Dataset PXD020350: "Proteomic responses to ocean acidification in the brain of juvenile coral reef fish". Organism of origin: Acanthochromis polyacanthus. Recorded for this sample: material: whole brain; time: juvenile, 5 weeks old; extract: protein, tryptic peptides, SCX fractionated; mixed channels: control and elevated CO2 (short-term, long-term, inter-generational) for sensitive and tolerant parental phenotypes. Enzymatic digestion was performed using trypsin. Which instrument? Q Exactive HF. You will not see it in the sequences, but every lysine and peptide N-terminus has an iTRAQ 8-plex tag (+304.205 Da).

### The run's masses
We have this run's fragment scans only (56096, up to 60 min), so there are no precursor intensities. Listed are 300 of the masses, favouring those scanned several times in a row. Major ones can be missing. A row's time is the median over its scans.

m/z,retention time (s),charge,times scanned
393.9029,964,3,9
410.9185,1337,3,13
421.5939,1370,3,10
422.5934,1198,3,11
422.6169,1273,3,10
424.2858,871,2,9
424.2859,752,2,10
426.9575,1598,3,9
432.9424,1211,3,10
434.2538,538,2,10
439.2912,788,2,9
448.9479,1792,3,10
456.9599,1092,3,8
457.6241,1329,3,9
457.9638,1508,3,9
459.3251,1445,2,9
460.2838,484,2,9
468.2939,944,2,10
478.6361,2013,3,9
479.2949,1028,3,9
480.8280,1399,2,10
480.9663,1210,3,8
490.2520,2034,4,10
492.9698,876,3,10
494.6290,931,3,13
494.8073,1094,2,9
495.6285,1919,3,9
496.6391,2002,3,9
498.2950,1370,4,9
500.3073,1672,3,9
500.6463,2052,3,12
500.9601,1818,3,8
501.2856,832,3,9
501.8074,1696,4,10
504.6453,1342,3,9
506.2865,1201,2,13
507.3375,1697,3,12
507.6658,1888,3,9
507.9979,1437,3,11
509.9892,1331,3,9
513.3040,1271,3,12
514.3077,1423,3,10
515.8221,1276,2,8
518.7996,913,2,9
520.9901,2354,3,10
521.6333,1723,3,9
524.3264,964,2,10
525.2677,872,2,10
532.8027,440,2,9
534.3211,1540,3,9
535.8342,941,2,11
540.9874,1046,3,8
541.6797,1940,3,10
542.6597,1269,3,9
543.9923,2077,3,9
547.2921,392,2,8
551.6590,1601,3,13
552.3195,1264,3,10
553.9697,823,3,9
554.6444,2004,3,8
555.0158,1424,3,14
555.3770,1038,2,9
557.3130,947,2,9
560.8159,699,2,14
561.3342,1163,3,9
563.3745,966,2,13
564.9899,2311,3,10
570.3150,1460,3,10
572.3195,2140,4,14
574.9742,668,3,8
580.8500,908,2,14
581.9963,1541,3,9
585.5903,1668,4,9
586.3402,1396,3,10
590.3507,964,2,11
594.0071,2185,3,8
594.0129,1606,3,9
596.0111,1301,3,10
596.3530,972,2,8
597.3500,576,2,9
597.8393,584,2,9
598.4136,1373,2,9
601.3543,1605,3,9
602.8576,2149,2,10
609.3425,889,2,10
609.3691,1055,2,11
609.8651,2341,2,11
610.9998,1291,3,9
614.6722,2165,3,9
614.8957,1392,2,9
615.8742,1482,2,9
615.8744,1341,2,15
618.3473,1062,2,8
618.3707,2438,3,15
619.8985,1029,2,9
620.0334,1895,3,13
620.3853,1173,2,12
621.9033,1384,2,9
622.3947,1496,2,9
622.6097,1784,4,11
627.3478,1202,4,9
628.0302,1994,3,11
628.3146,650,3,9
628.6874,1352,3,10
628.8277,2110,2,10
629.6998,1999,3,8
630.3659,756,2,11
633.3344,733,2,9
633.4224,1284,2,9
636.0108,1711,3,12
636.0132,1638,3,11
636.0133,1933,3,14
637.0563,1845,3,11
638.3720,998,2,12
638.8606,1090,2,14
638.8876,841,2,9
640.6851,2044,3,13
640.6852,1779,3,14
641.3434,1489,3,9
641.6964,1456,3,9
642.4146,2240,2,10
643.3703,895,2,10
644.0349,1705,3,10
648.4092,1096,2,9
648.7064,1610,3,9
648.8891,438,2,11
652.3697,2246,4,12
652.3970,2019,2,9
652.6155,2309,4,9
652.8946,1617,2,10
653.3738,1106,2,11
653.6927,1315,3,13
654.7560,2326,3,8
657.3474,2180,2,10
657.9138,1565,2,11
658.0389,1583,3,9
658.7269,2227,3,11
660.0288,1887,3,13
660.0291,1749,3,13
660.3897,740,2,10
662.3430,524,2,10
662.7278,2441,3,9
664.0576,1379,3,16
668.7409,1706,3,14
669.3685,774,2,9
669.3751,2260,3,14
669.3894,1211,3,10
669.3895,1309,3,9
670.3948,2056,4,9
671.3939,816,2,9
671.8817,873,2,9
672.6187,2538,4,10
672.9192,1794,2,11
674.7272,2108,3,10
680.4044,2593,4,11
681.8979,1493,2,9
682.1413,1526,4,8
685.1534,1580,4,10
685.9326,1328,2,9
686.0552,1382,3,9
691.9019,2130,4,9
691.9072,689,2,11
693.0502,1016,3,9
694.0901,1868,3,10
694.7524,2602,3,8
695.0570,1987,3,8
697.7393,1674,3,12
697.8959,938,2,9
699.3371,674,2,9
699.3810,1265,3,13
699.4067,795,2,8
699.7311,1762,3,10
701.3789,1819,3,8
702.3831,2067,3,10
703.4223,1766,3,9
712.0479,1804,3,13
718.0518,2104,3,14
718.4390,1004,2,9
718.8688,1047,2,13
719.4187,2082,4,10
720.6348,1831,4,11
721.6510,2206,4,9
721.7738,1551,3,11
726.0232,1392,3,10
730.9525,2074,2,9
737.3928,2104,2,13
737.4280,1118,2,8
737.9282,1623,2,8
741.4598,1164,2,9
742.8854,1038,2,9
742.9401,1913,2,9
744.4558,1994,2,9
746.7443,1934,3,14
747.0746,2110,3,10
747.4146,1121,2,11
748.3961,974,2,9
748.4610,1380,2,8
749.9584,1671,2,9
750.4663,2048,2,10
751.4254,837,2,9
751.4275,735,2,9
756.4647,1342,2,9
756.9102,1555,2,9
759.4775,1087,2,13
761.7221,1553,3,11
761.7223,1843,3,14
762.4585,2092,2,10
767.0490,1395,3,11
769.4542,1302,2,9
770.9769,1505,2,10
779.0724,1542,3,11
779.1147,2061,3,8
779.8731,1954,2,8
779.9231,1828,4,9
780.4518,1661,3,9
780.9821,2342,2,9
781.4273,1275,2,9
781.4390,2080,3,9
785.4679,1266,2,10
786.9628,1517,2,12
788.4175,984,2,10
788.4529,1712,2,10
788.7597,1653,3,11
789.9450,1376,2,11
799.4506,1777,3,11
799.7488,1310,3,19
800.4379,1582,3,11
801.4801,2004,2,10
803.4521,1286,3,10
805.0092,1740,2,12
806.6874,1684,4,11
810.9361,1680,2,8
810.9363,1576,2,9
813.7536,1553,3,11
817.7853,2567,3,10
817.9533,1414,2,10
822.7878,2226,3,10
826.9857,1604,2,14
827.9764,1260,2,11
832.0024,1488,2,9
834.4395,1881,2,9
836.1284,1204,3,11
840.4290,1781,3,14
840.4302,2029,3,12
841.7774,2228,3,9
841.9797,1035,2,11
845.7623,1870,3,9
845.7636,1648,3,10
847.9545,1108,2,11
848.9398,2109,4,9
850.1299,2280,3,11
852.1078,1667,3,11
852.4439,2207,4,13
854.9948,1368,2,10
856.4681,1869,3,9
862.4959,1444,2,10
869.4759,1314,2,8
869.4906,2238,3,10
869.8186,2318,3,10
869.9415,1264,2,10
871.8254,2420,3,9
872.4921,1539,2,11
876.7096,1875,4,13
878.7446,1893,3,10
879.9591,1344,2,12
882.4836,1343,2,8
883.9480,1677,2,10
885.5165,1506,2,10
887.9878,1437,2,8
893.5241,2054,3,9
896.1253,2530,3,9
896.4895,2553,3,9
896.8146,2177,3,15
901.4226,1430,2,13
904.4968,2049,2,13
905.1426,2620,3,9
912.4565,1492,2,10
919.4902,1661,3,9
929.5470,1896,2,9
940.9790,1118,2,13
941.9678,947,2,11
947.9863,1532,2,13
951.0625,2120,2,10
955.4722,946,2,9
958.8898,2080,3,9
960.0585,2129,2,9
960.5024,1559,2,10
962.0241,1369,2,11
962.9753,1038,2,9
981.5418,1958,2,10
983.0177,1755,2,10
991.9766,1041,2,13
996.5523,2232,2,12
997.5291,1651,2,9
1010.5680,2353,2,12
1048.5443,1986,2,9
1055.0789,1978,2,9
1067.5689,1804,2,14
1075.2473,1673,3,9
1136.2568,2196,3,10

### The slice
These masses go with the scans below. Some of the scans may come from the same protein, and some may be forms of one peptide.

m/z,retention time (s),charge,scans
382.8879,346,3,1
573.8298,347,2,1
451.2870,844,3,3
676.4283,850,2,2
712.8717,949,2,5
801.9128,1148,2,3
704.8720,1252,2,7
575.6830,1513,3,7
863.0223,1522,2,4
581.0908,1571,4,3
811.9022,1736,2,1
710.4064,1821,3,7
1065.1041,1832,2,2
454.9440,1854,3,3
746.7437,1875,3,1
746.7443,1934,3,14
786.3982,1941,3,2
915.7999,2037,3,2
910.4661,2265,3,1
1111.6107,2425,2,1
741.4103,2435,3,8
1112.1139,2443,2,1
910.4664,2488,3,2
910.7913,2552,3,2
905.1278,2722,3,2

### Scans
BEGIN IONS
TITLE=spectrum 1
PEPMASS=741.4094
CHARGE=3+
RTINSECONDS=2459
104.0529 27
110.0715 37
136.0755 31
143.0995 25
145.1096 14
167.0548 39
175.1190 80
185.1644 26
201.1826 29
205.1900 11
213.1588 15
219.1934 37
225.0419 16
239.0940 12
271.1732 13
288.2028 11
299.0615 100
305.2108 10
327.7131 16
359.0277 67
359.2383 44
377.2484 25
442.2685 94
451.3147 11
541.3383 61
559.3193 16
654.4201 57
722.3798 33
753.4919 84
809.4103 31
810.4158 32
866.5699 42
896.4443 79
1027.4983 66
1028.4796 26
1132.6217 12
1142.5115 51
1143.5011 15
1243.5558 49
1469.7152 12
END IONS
Peak annotations: 175.12 (y1) | 288.20 (y2) | 359.24 (y3) | 559.32 (y5) | 722.38 (y6) | 809.41 (y7) | 896.44 (y8) | 1027.50 (y9) | 1142.51 (y10) | 1243.56 (y11) | 1469.72 (y13) | 442.27 (b1) | 541.34 (b2) | 271.17 (b2++) | 654.42 (b3) | 327.71 (b3++) | 753.49 (b4) | 377.25 (b4++) | 866.57 (b5) | 185.16 (internal-VL-CO) | 213.16 (internal-VL) | 104.05 (imm. M) | 110.07 (imm. H) | 136.08 (imm. Y) | 305.21 (tag ion) | 810.42 (y7 M+1)
Candidate sequences:
1. HVLVILTDMSSYAEALR - 99%

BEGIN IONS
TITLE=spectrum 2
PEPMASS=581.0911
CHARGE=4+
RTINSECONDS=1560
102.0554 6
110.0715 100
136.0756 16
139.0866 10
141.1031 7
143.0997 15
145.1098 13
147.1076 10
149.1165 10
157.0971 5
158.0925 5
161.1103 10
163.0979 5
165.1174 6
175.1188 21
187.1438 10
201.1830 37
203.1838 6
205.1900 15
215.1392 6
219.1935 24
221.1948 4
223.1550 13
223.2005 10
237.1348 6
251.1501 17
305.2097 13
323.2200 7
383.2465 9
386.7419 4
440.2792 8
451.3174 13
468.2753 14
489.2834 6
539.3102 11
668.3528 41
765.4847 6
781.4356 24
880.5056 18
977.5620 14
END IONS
Peak annotations: 175.12 (y1) | 765.48 (y4) | 383.25 (y4++) | 977.56 (y6) | 489.28 (y6++) | 468.28 (b1) | 539.31 (b2) | 668.35 (b3) | 781.44 (b4) | 880.51 (b5) | 158.09 (y1-NH3) | 440.28 (a1) | 187.14 (internal-LT-CO) | 215.14 (internal-LT) | 223.16 (internal-HL-CO) | 237.13 (internal-VH) | 251.15 (internal-HL) | 102.06 (imm. E) | 110.07 (imm. H) | 136.08 (imm. Y) | 305.21 (tag ion)
Candidate sequences:
1. YAEIVHLTLPDGTKR - 99%

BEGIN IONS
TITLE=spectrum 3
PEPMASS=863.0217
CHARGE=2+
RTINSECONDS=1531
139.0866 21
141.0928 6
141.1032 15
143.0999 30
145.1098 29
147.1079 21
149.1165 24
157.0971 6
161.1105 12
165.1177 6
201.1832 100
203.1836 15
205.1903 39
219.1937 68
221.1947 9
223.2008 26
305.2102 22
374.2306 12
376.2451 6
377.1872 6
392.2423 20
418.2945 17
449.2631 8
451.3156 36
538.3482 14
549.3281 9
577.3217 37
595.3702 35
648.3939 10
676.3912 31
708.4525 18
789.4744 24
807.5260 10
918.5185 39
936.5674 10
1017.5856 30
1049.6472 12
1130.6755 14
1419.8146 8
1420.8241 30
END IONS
Peak annotations: 451.32 (y1) | 538.35 (y2) | 595.37 (y3) | 708.45 (y4) | 807.53 (y5) | 936.57 (y6) | 1049.65 (y7) | 392.24 (b1) | 449.26 (b2) | 577.32 (b3) | 676.39 (b4) | 789.47 (b5) | 918.52 (b6) | 1017.59 (b7) | 1130.68 (b8) | 549.33 (a3) | 648.39 (a4) | 305.21 (tag ion)
Candidate sequences:
1. SGQVLEVIGSK - 99%

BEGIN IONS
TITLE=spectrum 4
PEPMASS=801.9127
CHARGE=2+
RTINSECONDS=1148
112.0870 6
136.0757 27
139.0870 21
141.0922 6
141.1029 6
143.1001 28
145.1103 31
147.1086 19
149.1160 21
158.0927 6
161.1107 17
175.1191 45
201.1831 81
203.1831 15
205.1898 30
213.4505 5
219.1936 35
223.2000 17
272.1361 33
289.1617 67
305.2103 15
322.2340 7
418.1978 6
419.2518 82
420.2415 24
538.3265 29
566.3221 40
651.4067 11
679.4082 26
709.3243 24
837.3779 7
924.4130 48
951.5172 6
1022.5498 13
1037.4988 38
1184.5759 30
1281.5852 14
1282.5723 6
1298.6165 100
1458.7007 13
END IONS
Peak annotations: 175.12 (y1) | 289.16 (y2) | 418.20 (y3) | 709.32 (y6) | 837.38 (y7) | 924.41 (y8) | 1037.50 (y9) | 1184.58 (y10) | 419.25 (b1) | 566.32 (b2) | 679.41 (b3) | 951.52 (b6) | 1022.55 (b7) | 158.09 (y1-NH3) | 272.14 (y2-NH3) | 538.33 (a2) | 651.41 (a3) | 112.09 (imm. R-NH3) | 136.08 (imm. Y) | 305.21 (tag ion)
Candidate sequences:
1. NFISQGAYENR - 99%

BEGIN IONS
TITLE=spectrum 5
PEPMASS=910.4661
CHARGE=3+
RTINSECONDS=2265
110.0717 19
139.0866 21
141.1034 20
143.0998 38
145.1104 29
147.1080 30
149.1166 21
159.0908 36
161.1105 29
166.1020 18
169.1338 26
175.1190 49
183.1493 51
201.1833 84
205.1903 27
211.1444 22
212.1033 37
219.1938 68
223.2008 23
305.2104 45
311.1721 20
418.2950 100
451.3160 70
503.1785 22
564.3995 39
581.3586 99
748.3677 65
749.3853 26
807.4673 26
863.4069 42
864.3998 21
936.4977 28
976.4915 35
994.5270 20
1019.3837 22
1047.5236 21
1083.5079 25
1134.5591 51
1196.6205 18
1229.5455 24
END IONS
Peak annotations: 175.12 (y1) | 748.37 (y7) | 863.41 (y8) | 976.49 (y9) | 1047.52 (y10) | 1134.56 (y11) | 418.30 (b1) | 581.36 (b2) | 807.47 (b4) | 936.50 (b5) | 1196.62 (b7) | 503.18 (internal-PEEM(ox)) | 305.21 (tag ion)
Candidate sequences:
1. IYPEEM(ox)IQTGISAIDGMNSIAR - 99%

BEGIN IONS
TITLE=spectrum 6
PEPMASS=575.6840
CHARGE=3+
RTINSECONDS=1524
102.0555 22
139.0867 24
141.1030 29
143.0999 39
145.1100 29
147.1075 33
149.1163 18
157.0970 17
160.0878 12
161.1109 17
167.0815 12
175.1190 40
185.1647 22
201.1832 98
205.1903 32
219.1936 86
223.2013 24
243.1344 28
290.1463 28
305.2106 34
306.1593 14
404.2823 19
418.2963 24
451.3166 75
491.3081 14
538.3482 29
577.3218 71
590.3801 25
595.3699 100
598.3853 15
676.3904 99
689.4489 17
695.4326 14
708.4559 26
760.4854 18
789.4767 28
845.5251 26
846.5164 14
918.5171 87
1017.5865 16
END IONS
Same neutral mass as scan 3, at another charge and at about the same time. Shared peaks include scan 3's b4, b5, b6, b7, y1, y2, y3 and y4.
Peak annotations: 451.32 (y1) | 538.35 (y2) | 595.37 (y3) | 708.46 (y4) | 577.32 (b3) | 676.39 (b4) | 789.48 (b5) | 918.52 (b6) | 1017.59 (b7) | 102.06 (imm. E) | 305.21 (tag ion)
Candidate sequences:
1. SGQVLEVIGSK - 99%

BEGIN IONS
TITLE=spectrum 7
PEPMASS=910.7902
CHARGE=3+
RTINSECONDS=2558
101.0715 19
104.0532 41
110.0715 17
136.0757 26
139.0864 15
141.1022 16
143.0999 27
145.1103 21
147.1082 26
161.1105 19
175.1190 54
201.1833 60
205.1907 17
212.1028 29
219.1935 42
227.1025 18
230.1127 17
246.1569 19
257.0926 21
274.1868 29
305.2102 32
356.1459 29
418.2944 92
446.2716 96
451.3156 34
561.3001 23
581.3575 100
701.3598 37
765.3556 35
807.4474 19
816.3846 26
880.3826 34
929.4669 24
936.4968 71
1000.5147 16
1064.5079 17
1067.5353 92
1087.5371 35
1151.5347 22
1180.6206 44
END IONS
Relative to scan 5, this peptide measures about 0.97 Da heavier. The peaks in common include that scan's b1, b2, b5 and y1.
Peak annotations: 175.12 (y1) | 246.16 (y2) | 446.27 (y4) | 561.30 (y5) | 765.36 (y7) | 880.38 (y8) | 1064.51 (y10) | 1151.53 (y11) | 418.29 (b1) | 581.36 (b2) | 807.45 (b4) | 936.50 (b5) | 1067.54 (b6) | 1180.62 (b7) | 701.36 (y7-CH4SO) | 816.38 (y8-CH4SO) | 929.47 (y9-CH4SO) | 1087.54 (y11-CH4SO) | 212.10 (internal-QT-H2O) | 227.10 (internal-PE) | 230.11 (internal-QT) | 356.15 (internal-PEE) | 101.07 (imm. Q) | 104.05 (imm. M) | 136.08 (imm. Y) | 305.21 (tag ion)
Candidate sequences:
1. IYPEEMIQTGISAIDGM(ox)N(deam)SIAR - 99%

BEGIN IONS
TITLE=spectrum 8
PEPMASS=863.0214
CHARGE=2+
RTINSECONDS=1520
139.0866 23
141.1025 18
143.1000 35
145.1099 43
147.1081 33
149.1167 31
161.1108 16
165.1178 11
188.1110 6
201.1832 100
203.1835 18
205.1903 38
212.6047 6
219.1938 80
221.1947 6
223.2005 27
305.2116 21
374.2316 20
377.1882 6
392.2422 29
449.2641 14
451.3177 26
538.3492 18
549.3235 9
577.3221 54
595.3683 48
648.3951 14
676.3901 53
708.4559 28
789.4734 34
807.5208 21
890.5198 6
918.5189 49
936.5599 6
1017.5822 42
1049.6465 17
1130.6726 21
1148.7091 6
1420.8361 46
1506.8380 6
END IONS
Same precursor as scan 3 and at about the same time. Shared peaks include scan 3's b8, y1, y2, y3, y4, y5, y6 and y7.
Peak annotations: 451.32 (y1) | 538.35 (y2) | 595.37 (y3) | 708.46 (y4) | 807.52 (y5) | 936.56 (y6) | 1049.65 (y7) | 1148.71 (y8) | 392.24 (b1) | 449.26 (b2) | 577.32 (b3) | 676.39 (b4) | 789.47 (b5) | 918.52 (b6) | 1017.58 (b7) | 1130.67 (b8) | 549.32 (a3) | 648.40 (a4) | 890.52 (a6) | 305.21 (tag ion)
Candidate sequences:
1. SGQVLEVIGSK - 99%

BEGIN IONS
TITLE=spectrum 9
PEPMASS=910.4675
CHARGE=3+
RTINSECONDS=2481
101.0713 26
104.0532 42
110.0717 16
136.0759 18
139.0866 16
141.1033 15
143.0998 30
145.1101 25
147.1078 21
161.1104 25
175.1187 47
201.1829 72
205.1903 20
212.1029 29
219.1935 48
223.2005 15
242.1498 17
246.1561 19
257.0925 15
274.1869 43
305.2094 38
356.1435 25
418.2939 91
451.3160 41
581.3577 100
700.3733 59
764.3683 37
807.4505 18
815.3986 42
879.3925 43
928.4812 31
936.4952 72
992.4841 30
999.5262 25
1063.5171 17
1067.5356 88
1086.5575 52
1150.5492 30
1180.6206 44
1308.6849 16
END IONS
The same precursor as scan 5, but 4 min later. A modification may sit on another residue here, which would move the fragments between the two sites. Recurring here: scan 5's b1, b2, b4, b5 and y1.
Peak annotations: 175.12 (y1) | 246.16 (y2) | 764.37 (y7) | 879.39 (y8) | 992.48 (y9) | 1063.52 (y10) | 1150.55 (y11) | 418.29 (b1) | 581.36 (b2) | 807.45 (b4) | 936.50 (b5) | 1067.54 (b6) | 1180.62 (b7) | 1308.68 (b8) | 700.37 (y7-CH4SO) | 815.40 (y8-CH4SO) | 928.48 (y9-CH4SO) | 1086.56 (y11-CH4SO) | 242.15 (internal-IQ) | 356.14 (internal-PEE) | 101.07 (imm. Q) | 104.05 (imm. M) | 136.08 (imm. Y) | 305.21 (tag ion)
Candidate sequences:
1. IYPEEMIQTGISAIDGM(ox)NSIAR - 99%

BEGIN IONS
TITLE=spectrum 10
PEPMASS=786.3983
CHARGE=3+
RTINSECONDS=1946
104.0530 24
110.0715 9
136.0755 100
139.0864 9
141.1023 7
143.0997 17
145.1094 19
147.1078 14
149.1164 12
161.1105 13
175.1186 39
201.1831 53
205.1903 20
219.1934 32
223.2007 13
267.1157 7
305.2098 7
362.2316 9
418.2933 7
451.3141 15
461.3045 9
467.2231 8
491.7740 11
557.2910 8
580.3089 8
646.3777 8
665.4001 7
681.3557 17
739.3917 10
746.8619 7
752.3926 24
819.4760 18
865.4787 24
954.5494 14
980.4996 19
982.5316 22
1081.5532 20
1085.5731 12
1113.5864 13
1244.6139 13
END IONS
Peak annotations: 175.12 (y1) | 467.22 (y3) | 580.31 (y4) | 681.36 (y5) | 752.39 (y6) | 865.48 (y7) | 980.50 (y8) | 1081.55 (y9) | 1244.61 (y10) | 665.40 (b3) | 819.48 (b5) | 982.53 (b6) | 491.77 (b6++) | 1113.59 (b7) | 557.29 (b7++) | 746.86 (b10++) | 954.55 (a6) | 104.05 (imm. M) | 136.08 (imm. Y) | 305.21 (tag ion)
Candidate sequences:
1. RGFPGYMYTDLATIYER - 99%

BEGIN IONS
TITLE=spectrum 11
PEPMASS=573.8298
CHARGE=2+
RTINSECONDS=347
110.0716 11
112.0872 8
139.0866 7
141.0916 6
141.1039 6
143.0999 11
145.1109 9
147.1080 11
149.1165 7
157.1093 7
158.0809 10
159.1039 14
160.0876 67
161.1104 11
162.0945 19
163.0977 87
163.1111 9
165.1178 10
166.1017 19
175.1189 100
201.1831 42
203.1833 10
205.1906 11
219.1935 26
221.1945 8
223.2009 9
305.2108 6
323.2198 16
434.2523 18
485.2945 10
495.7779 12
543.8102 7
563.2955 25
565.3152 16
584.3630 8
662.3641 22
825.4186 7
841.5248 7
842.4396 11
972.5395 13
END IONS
Peak annotations: 175.12 (y1) | 485.29 (y4) | 584.36 (y5) | 434.25 (b1) | 563.30 (b2) | 662.36 (b3) | 972.54 (b6) | 157.11 (y1-H2O) | 565.32 (precursor-NH3++) | 112.09 (imm. R-NH3) | 305.21 (tag ion)
Candidate sequences:
1. EEVPGRR - 95%

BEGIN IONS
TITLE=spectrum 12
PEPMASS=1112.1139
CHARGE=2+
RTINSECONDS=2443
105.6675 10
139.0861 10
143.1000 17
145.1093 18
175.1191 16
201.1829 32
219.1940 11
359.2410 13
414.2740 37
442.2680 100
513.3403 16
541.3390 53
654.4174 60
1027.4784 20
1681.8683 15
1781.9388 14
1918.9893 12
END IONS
Peak annotations: 175.12 (y1) | 359.24 (y3) | 1027.48 (y9) | 1681.87 (y15) | 442.27 (b1) | 541.34 (b2) | 654.42 (b3) | 414.27 (a1) | 513.34 (a2)
Candidate sequences:
1. HVLVILTDMSSYAEALR with an M+1 precursor - 90%

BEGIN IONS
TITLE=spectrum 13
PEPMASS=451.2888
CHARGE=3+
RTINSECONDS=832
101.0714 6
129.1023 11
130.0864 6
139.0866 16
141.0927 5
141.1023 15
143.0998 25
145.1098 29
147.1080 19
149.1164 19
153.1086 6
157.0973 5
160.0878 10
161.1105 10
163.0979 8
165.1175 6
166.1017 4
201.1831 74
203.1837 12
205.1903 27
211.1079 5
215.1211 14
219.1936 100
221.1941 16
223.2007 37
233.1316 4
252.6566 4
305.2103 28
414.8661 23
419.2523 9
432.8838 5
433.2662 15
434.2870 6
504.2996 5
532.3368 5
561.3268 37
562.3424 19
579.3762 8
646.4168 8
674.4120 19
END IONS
Peak annotations: 579.38 (y2) | 433.27 (b1) | 504.30 (b2) | 561.33 (b3) | 674.41 (b4) | 434.29 (y1-NH3) | 562.34 (y2-NH3) | 646.42 (a4) | 101.07 (imm. Q) | 305.21 (tag ion)
Candidate sequences:
1. QAGLVQK - 99%

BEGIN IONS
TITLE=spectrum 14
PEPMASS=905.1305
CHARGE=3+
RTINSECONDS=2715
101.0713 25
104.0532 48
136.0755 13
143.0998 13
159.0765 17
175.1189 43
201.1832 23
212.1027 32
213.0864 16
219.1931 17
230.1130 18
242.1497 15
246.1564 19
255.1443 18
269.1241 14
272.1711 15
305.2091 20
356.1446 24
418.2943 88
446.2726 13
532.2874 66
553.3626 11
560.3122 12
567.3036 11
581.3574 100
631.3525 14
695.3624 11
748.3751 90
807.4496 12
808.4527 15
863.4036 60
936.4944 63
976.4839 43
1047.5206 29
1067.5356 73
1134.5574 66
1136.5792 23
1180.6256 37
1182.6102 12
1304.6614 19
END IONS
Against scan 5, the neutral mass is about 16.01 Da lighter. Recurring here: that scan's b4, b5, y1, y7, y8, y9, y10 and y11. Shifted by that mass: that scan's b7 to 1180.63.
Peak annotations: 175.12 (y1) | 246.16 (y2) | 446.27 (y4) | 560.31 (y5) | 748.38 (y7) | 863.40 (y8) | 976.48 (y9) | 1047.52 (y10) | 1134.56 (y11) | 1304.66 (y13) | 418.29 (b1) | 581.36 (b2) | 807.45 (b4) | 936.49 (b5) | 1067.54 (b6) | 1180.63 (b7) | 553.36 (a2) | 159.08 (internal-TG) | 212.10 (internal-QT-H2O) | 230.11 (internal-QT) | 242.15 (internal-IQ) | 356.14 (internal-PEE) | 101.07 (imm. Q) | 104.05 (imm. M) | 136.08 (imm. Y) | 305.21 (tag ion)
Candidate sequences:
1. IYPEEMIQTGISAIDGMNSIAR - 99%

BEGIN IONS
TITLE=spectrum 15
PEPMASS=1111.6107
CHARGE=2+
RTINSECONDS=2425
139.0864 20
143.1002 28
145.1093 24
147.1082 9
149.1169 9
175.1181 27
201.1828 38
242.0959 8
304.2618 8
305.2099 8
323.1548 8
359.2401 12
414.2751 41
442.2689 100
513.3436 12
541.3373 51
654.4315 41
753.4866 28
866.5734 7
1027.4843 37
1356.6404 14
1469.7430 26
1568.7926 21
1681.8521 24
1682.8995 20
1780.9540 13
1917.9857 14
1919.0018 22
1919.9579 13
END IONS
Same neutral mass as scan 1, at another charge. The peaks in common include that scan's b1, b2, b4, b5, y1, y3, y9 and y13.
Peak annotations: 175.12 (y1) | 359.24 (y3) | 1027.48 (y9) | 1356.64 (y12) | 1469.74 (y13) | 1568.79 (y14) | 1780.95 (y16) | 442.27 (b1) | 541.34 (b2) | 753.49 (b4) | 866.57 (b5) | 414.28 (a1) | 513.34 (a2) | 305.21 (tag ion)
Candidate sequences:
1. HVLVILTDMSSYAEALR - 99%

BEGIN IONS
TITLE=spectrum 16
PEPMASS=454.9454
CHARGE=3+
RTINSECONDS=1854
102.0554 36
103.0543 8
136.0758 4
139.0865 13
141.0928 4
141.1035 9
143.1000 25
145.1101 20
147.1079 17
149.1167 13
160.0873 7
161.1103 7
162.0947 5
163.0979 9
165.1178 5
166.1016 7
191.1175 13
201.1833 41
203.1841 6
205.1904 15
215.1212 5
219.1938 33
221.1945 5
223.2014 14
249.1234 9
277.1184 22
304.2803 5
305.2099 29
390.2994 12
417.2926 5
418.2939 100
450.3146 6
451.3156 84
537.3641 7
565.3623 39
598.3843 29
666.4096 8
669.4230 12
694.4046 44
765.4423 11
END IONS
Peak annotations: -
Candidate sequences: unknown

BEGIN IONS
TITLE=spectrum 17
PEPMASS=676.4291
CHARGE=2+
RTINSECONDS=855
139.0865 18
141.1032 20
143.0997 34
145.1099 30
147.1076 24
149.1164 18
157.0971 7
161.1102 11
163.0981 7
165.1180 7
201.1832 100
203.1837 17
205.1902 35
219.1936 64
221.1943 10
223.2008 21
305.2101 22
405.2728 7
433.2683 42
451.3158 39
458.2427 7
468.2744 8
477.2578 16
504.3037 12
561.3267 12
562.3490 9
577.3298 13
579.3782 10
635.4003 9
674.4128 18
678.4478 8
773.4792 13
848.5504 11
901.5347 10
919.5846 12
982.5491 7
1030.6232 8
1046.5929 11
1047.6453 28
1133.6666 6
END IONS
The same neutral mass as scan 13, at another charge and at about the same time. Recurring here: scan 13's b1, b2, b3, b4 and y2.
Peak annotations: 451.32 (y1) | 579.38 (y2) | 678.45 (y3) | 848.55 (y5) | 919.58 (y6) | 433.27 (b1) | 504.30 (b2) | 561.33 (b3) | 674.41 (b4) | 773.48 (b5) | 901.53 (b6) | 562.35 (y2-NH3) | 405.27 (a1) | 305.21 (tag ion)
Candidate sequences:
1. QAGLVQK - 99%

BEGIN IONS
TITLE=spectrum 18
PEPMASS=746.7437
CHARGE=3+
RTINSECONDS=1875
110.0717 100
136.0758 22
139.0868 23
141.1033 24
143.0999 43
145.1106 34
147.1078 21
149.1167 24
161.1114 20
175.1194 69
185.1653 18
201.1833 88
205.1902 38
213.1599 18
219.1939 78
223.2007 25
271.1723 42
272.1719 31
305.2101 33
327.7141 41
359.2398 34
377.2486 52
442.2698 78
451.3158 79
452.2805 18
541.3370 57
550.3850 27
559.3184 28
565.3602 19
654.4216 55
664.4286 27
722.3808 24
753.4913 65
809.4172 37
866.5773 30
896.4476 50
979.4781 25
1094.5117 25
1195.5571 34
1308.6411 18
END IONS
Compared with scan 15, this peptide measures about 16.00 Da heavier. Shared peaks include that scan's b1, b2, b4, b5, y1 and y3.
Peak annotations: 175.12 (y1) | 359.24 (y3) | 559.32 (y5) | 722.38 (y6) | 809.42 (y7) | 896.45 (y8) | 442.27 (b1) | 541.34 (b2) | 271.17 (b2++) | 654.42 (b3) | 327.71 (b3++) | 753.49 (b4) | 377.25 (b4++) | 866.58 (b5) | 979.48 (y9-CH4SO) | 1094.51 (y10-CH4SO) | 1195.56 (y11-CH4SO) | 1308.64 (y12-CH4SO) | 185.17 (internal-VL-CO) | 213.16 (internal-VL) | 110.07 (imm. H) | 136.08 (imm. Y) | 305.21 (tag ion)
Candidate sequences:
1. HVLVILTDM(ox)SSYAEALR - 99%

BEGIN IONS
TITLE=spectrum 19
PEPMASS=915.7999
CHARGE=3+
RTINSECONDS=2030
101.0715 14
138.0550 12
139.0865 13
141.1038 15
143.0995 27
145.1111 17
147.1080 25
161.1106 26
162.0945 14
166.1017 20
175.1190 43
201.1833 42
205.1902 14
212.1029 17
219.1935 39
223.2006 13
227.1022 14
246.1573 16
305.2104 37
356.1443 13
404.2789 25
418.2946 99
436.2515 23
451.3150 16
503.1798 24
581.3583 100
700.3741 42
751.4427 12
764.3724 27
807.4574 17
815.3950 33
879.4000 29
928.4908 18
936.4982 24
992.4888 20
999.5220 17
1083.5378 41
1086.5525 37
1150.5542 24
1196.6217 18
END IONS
Compared with scan 9, the neutral mass is about 16.00 Da heavier. Recurring here: that scan's b4, b5, y1, y2, y7, y8, y9 and y11. Moved by the same mass: that scan's b6 to 1083.54, b7 to 1196.62.
Peak annotations: 175.12 (y1) | 246.16 (y2) | 764.37 (y7) | 879.40 (y8) | 992.49 (y9) | 1150.55 (y11) | 418.29 (b1) | 581.36 (b2) | 807.46 (b4) | 936.50 (b5) | 1083.54 (b6) | 1196.62 (b7) | 700.37 (y7-CH4SO) | 928.49 (y9-CH4SO) | 999.52 (y10-CH4SO) | 1086.55 (y11-CH4SO) | 227.10 (internal-PE) | 356.14 (internal-PEE) | 503.18 (internal-PEEM(ox)) | 101.07 (imm. Q) | 305.21 (tag ion)
Candidate sequences:
1. IYPEEM(ox)IQTGISAIDGM(ox)NSIAR - 99%

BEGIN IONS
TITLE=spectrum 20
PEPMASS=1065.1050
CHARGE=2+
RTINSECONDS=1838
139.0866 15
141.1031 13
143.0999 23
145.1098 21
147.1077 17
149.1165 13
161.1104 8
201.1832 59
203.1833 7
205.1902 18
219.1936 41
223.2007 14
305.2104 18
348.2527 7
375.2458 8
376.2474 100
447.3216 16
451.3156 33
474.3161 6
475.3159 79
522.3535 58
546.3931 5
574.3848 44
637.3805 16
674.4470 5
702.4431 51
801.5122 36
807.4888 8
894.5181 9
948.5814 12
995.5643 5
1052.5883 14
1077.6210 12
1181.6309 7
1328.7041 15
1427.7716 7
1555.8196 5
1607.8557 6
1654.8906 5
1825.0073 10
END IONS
Peak annotations: 451.32 (y1) | 522.35 (y2) | 637.38 (y3) | 807.49 (y5) | 894.52 (y6) | 995.56 (y7) | 1052.59 (y8) | 1181.63 (y9) | 1328.70 (y10) | 1427.77 (y11) | 1555.82 (y12) | 1654.89 (y13) | 376.25 (b1) | 475.32 (b2) | 574.38 (b3) | 702.44 (b4) | 801.51 (b5) | 948.58 (b6) | 1077.62 (b7) | 1607.86 (b13) | 348.25 (a1) | 447.32 (a2) | 546.39 (a3) | 674.45 (a4) | 305.21 (tag ion)
Candidate sequences:
1. AVVQVFEGTSGIDAK - 99%

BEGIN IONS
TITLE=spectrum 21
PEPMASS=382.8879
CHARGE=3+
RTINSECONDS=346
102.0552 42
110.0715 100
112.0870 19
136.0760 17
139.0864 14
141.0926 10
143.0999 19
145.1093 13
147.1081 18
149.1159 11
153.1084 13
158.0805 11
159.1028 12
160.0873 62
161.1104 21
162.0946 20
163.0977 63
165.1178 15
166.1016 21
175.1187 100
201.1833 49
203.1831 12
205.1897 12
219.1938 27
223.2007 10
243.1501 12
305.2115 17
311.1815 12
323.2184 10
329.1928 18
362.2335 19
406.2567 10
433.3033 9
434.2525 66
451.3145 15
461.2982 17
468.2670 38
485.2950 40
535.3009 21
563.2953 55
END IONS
Same neutral mass as scan 11, at another charge and at about the same time. Shared peaks include scan 11's b1, b2, y1 and y4.
Peak annotations: 175.12 (y1) | 485.30 (y4) | 243.15 (y4++) | 434.25 (b1) | 563.30 (b2) | 468.27 (y4-NH3) | 406.26 (a1) | 535.30 (a2) | 311.18 (internal-PGR) | 102.06 (imm. E) | 112.09 (imm. R-NH3) | 305.21 (tag ion)
Candidate sequences:
1. EEVPGRR - 95%

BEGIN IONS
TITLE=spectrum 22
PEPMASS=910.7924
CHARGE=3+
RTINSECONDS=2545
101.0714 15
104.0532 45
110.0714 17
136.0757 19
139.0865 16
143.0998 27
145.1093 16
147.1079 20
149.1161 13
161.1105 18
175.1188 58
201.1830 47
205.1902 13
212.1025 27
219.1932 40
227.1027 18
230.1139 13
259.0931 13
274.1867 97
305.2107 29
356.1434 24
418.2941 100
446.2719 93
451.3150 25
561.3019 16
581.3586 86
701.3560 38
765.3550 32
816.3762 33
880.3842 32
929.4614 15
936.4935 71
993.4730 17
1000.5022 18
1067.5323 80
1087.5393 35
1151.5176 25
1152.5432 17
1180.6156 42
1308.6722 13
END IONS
Same precursor as scan 7 and at about the same time. Shared peaks include scan 7's b6, b7, y1, y4, y5, y7, y8 and y11.
Peak annotations: 175.12 (y1) | 446.27 (y4) | 561.30 (y5) | 765.36 (y7) | 880.38 (y8) | 993.47 (y9) | 1151.52 (y11) | 418.29 (b1) | 581.36 (b2) | 936.49 (b5) | 1067.53 (b6) | 1180.62 (b7) | 1308.67 (b8) | 701.36 (y7-CH4SO) | 929.46 (y9-CH4SO) | 1000.50 (y10-CH4SO) | 1087.54 (y11-CH4SO) | 212.10 (internal-QT-H2O) | 227.10 (internal-PE) | 230.11 (internal-QT) | 259.09 (internal-EE) | 356.14 (internal-PEE) | 101.07 (imm. Q) | 104.05 (imm. M) | 136.08 (imm. Y) | 305.21 (tag ion)
Candidate sequences:
1. IYPEEMIQTGISAIDGM(ox)N(deam)SIAR - 98%

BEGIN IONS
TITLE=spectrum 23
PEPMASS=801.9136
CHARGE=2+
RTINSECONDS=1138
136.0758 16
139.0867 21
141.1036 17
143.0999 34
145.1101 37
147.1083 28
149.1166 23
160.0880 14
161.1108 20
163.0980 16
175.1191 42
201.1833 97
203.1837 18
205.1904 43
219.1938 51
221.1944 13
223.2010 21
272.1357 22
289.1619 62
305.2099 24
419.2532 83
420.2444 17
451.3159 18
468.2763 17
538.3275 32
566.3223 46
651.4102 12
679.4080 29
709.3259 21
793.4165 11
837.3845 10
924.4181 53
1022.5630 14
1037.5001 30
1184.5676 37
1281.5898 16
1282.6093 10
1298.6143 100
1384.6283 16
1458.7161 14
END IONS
The same precursor as scan 4 and at about the same time. Shared peaks include scan 4's b7, y1, y2, y6, y7, y8, y9 and y10.
Peak annotations: 175.12 (y1) | 289.16 (y2) | 709.33 (y6) | 837.38 (y7) | 924.42 (y8) | 1037.50 (y9) | 1184.57 (y10) | 419.25 (b1) | 566.32 (b2) | 679.41 (b3) | 1022.56 (b7) | 272.14 (y2-NH3) | 538.33 (a2) | 651.41 (a3) | 136.08 (imm. Y) | 305.21 (tag ion)
Candidate sequences:
1. NFISQGAYENR - 99%

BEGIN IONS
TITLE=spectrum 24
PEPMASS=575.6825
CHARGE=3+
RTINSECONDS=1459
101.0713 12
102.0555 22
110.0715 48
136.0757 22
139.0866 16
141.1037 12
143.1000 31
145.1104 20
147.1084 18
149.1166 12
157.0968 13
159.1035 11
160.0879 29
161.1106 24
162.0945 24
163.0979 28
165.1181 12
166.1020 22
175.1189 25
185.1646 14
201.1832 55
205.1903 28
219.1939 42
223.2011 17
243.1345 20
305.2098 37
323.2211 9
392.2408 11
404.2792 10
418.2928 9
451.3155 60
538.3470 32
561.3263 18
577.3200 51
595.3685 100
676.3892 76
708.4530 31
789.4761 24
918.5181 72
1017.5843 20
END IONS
Same neutral mass as scan 8, in a different charge state. The peaks in common include that scan's b4, b5, b6, b7, y1, y2, y3 and y4.
Peak annotations: 451.32 (y1) | 538.35 (y2) | 595.37 (y3) | 708.45 (y4) | 392.24 (b1) | 577.32 (b3) | 676.39 (b4) | 789.48 (b5) | 918.52 (b6) | 1017.58 (b7) | 243.13 (internal-LE) | 101.07 (imm. Q) | 102.06 (imm. E) | 305.21 (tag ion)
Candidate sequences:
1. SGQVLEVIGSK - 99%

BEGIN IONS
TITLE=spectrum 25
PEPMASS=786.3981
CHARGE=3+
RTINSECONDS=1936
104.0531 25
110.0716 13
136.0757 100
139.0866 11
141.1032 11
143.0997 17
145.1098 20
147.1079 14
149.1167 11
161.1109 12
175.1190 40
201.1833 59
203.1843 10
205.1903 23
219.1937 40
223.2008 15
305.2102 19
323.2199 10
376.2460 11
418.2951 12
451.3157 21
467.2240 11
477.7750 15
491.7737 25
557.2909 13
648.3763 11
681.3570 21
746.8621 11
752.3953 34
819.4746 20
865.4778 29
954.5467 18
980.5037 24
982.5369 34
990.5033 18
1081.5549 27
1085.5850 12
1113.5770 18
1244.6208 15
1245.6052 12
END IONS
The same precursor as scan 10 and at about the same time. Shared peaks include that scan's y1, y3, y5, y6, y7, y8, y9 and y10.
Peak annotations: 175.12 (y1) | 467.22 (y3) | 681.36 (y5) | 752.40 (y6) | 865.48 (y7) | 980.50 (y8) | 1081.55 (y9) | 1244.62 (y10) | 819.47 (b5) | 982.54 (b6) | 491.77 (b6++) | 1113.58 (b7) | 557.29 (b7++) | 746.86 (b10++) | 648.38 (b3-NH3) | 954.55 (a6) | 1085.59 (a7) | 104.05 (imm. M) | 136.08 (imm. Y) | 305.21 (tag ion)
Candidate sequences:
1. RGFPGYMYTDLATIYER - 99%

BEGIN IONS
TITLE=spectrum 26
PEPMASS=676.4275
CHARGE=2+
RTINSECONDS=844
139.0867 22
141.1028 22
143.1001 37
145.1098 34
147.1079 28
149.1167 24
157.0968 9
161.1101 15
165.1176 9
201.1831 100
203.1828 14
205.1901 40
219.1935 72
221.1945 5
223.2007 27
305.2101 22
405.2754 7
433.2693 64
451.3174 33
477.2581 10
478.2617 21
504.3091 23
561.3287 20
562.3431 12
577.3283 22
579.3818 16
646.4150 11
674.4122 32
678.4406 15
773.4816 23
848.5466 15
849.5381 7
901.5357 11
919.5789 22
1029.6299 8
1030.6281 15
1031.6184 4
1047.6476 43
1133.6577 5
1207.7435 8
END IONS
Same precursor as scan 17 and at about the same time. Shared peaks include scan 17's b4, b5, b6, y1, y2, y3, y5 and y6.
Peak annotations: 451.32 (y1) | 579.38 (y2) | 678.44 (y3) | 848.55 (y5) | 919.58 (y6) | 433.27 (b1) | 504.31 (b2) | 561.33 (b3) | 674.41 (b4) | 773.48 (b5) | 901.54 (b6) | 562.34 (y2-NH3) | 405.28 (a1) | 646.42 (a4) | 305.21 (tag ion)
Candidate sequences:
1. QAGLVQK - 99%

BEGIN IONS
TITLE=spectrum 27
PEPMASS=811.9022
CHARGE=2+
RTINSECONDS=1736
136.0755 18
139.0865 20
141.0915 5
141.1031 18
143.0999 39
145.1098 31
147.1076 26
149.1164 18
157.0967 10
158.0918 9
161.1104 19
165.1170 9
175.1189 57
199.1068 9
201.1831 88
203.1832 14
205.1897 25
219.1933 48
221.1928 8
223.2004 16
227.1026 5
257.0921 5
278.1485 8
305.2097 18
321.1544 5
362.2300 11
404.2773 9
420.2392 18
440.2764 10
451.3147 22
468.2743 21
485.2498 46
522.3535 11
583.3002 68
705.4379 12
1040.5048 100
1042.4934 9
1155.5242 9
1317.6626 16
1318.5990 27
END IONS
Peak annotations: 175.12 (y1) | 485.25 (y3) | 1040.50 (y8) | 1155.52 (y9) | 468.27 (b1) | 583.30 (b2) | 158.09 (y1-NH3) | 321.15 (y2-NH3) | 440.28 (a1) | 136.08 (imm. Y) | 305.21 (tag ion)
Candidate sequences:
1. YDPTIEDFYR - 90%

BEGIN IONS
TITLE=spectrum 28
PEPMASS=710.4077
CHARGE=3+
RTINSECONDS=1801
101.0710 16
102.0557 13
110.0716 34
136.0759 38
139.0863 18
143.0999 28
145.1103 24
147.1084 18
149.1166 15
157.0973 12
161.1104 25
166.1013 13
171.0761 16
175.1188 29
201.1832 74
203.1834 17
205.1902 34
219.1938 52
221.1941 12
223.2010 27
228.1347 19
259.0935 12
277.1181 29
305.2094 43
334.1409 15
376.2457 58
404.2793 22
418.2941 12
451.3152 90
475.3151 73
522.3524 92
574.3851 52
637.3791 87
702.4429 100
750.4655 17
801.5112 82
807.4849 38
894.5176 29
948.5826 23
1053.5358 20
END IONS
Same neutral mass as scan 20, in a different charge state. Recurring here: scan 20's b4, b5, b6, y1, y2, y3, y5 and y6.
Peak annotations: 451.32 (y1) | 522.35 (y2) | 637.38 (y3) | 750.47 (y4) | 807.48 (y5) | 894.52 (y6) | 376.25 (b1) | 475.32 (b2) | 574.39 (b3) | 702.44 (b4) | 801.51 (b5) | 948.58 (b6) | 228.13 (internal-VQ) | 277.12 (internal-FE) | 334.14 (internal-FEG) | 101.07 (imm. Q) | 102.06 (imm. E) | 305.21 (tag ion)
Candidate sequences:
1. AVVQVFEGTSGIDAK - 99%

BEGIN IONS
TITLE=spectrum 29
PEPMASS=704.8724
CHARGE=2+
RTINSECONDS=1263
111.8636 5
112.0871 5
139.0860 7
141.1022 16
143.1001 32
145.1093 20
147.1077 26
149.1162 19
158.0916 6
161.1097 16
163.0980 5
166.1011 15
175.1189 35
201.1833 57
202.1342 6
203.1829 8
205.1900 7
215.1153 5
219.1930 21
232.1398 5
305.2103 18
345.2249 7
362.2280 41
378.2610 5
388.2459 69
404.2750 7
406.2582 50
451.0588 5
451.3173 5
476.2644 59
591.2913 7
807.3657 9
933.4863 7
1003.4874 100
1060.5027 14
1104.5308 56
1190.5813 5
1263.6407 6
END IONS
Peak annotations: 175.12 (y1) | 232.14 (y2) | 345.22 (y3) | 476.26 (y4) | 591.29 (y5) | 807.37 (y7) | 1003.49 (y9) | 406.26 (b1) | 933.49 (b6) | 158.09 (y1-NH3) | 215.12 (y2-NH3) | 378.26 (a1) | 112.09 (imm. R-NH3) | 305.21 (tag ion)
Candidate sequences:
1. TPVSEDMLGR - 99%

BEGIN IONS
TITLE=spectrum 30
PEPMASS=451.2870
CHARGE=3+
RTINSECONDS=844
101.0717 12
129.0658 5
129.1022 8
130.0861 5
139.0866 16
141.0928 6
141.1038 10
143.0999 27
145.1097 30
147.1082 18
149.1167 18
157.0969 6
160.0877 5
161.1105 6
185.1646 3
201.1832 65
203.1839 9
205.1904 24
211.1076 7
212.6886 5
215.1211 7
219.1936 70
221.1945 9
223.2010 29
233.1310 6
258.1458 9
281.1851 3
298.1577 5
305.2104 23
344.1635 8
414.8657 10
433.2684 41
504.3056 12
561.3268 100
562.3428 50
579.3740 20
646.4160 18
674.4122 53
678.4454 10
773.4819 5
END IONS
Same neutral mass as scan 26, at another charge and at about the same time. The peaks in common include that scan's b1, b2, b3, b4, b5, y2 and y3.
Peak annotations: 579.37 (y2) | 678.45 (y3) | 433.27 (b1) | 504.31 (b2) | 561.33 (b3) | 674.41 (b4) | 773.48 (b5) | 562.34 (y2-NH3) | 646.42 (a4) | 101.07 (imm. Q) | 305.21 (tag ion)
Candidate sequences:
1. QAGLVQK - 99%

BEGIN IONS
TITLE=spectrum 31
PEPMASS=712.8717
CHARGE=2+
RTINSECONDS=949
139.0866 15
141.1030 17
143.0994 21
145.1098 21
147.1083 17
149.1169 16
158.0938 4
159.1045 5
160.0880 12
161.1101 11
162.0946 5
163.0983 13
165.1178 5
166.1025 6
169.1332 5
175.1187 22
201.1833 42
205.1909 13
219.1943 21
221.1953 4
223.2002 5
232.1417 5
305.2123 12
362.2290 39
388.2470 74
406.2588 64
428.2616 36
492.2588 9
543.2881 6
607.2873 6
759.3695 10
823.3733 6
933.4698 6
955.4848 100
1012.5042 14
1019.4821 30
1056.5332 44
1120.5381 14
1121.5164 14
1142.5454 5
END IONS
Compared with scan 29, this peptide measures about 16.00 Da heavier. The peaks in common include scan 29's b1, b6, y1 and y2. Moved by the same mass: scan 29's y4 to 492.26, y5 to 607.29, y7 to 823.37, y9 to 1019.48.
Peak annotations: 175.12 (y1) | 232.14 (y2) | 492.26 (y4) | 607.29 (y5) | 823.37 (y7) | 1019.48 (y9) | 406.26 (b1) | 933.47 (b6) | 158.09 (y1-NH3) | 428.26 (y4-CH4SO) | 543.29 (y5-CH4SO) | 955.48 (y9-CH4SO) | 305.21 (tag ion)
Candidate sequences:
1. TPVSEDM(ox)LGR - 99%

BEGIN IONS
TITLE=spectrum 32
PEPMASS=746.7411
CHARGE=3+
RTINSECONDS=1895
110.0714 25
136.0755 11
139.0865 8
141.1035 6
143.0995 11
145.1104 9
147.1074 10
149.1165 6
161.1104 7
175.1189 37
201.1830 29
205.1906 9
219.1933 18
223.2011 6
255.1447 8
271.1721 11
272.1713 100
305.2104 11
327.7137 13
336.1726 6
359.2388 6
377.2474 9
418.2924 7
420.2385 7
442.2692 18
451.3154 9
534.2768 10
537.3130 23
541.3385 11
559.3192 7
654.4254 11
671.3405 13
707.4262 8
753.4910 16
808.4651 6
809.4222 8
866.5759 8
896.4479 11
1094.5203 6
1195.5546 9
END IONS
The same precursor as scan 18 and at about the same time. Shared peaks include scan 18's b4, b4++, b5, y1, y3, y5, y7 and y8.
Peak annotations: 175.12 (y1) | 359.24 (y3) | 559.32 (y5) | 809.42 (y7) | 896.45 (y8) | 442.27 (b1) | 541.34 (b2) | 271.17 (b2++) | 654.43 (b3) | 327.71 (b3++) | 753.49 (b4) | 377.25 (b4++) | 866.58 (b5) | 1195.55 (y11-CH4SO) | 110.07 (imm. H) | 136.08 (imm. Y) | 305.21 (tag ion)
Candidate sequences:
1. HVLVILTDM(ox)SSYAEALR - 99%

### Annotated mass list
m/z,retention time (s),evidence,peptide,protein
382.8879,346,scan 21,EEVPGRR,Vacuolar proton pump subunit B (A0A3Q1FJP8)
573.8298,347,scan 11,EEVPGRR,Vacuolar proton pump subunit B (A0A3Q1FJP8)
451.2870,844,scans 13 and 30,QAGLVQK,Vacuolar proton pump subunit B (A0A3Q1FJP8)
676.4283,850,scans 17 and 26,QAGLVQK,Vacuolar proton pump subunit B (A0A3Q1FJP8)
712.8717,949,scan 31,TPVSEDM(ox)LGR,Vacuolar proton pump subunit B (A0A3Q1FJP8)
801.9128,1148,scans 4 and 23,NFISQGAYENR,a variant or close relative of Vacuolar proton pump subunit B (A0A3Q1FJP8)
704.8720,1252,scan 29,TPVSEDMLGR,Vacuolar proton pump subunit B (A0A3Q1FJP8)
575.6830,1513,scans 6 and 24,SGQVLEVIGSK,Vacuolar proton pump subunit B (A0A3Q1FJP8)
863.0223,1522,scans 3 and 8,SGQVLEVIGSK,Vacuolar proton pump subunit B (A0A3Q1FJP8)
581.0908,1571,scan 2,YAEIVHLTLPDGTKR,Vacuolar proton pump subunit B (A0A3Q1FJP8)
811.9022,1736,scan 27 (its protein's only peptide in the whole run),YDPTIEDFYR,small monomeric GTPase (A0A3Q1EQA2) (rests on one peptide)
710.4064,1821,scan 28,AVVQVFEGTSGIDAK,Vacuolar proton pump subunit B (A0A3Q1FJP8)
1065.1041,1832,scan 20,AVVQVFEGTSGIDAK,Vacuolar proton pump subunit B (A0A3Q1FJP8)
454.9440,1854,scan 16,unlabelled,-
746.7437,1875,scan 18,HVLVILTDM(ox)SSYAEALR,Vacuolar proton pump subunit B (A0A3Q1FJP8)
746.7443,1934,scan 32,HVLVILTDM(ox)SSYAEALR,Vacuolar proton pump subunit B (A0A3Q1FJP8)
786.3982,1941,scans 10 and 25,RGFPGYMYTDLATIYER,Vacuolar proton pump subunit B (A0A3Q1FJP8)
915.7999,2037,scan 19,IYPEEM(ox)IQTGISAIDGM(ox)NSIAR,Vacuolar proton pump subunit B (A0A3Q1FJP8)
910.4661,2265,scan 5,IYPEEM(ox)IQTGISAIDGMNSIAR,Vacuolar proton pump subunit B (A0A3Q1FJP8)
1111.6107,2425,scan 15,HVLVILTDMSSYAEALR,Vacuolar proton pump subunit B (A0A3Q1FJP8)
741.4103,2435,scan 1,HVLVILTDMSSYAEALR,Vacuolar proton pump subunit B (A0A3Q1FJP8)
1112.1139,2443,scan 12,HVLVILTDMSSYAEALR with an M+1 precursor,Vacuolar proton pump subunit B (A0A3Q1FJP8)
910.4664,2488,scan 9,IYPEEMIQTGISAIDGM(ox)NSIAR,Vacuolar proton pump subunit B (A0A3Q1FJP8)
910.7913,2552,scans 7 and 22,IYPEEMIQTGISAIDGM(ox)N(deam)SIAR,Vacuolar proton pump subunit B (A0A3Q1FJP8)
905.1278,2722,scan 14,IYPEEMIQTGISAIDGMNSIAR,Vacuolar proton pump subunit B (A0A3Q1FJP8)

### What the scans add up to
- Scans 1, 2, 3, 4, 5, 6, 7, 8, 9, 10, 11, 12, 13, 14, 15, 17, 18, 19, 20, 21, 22, 23, 24, 25, 26, 28, 29, 30, 31 and 32: 10 peptides of Vacuolar proton pump subunit B (A0A3Q1FJP8) or of its close relatives.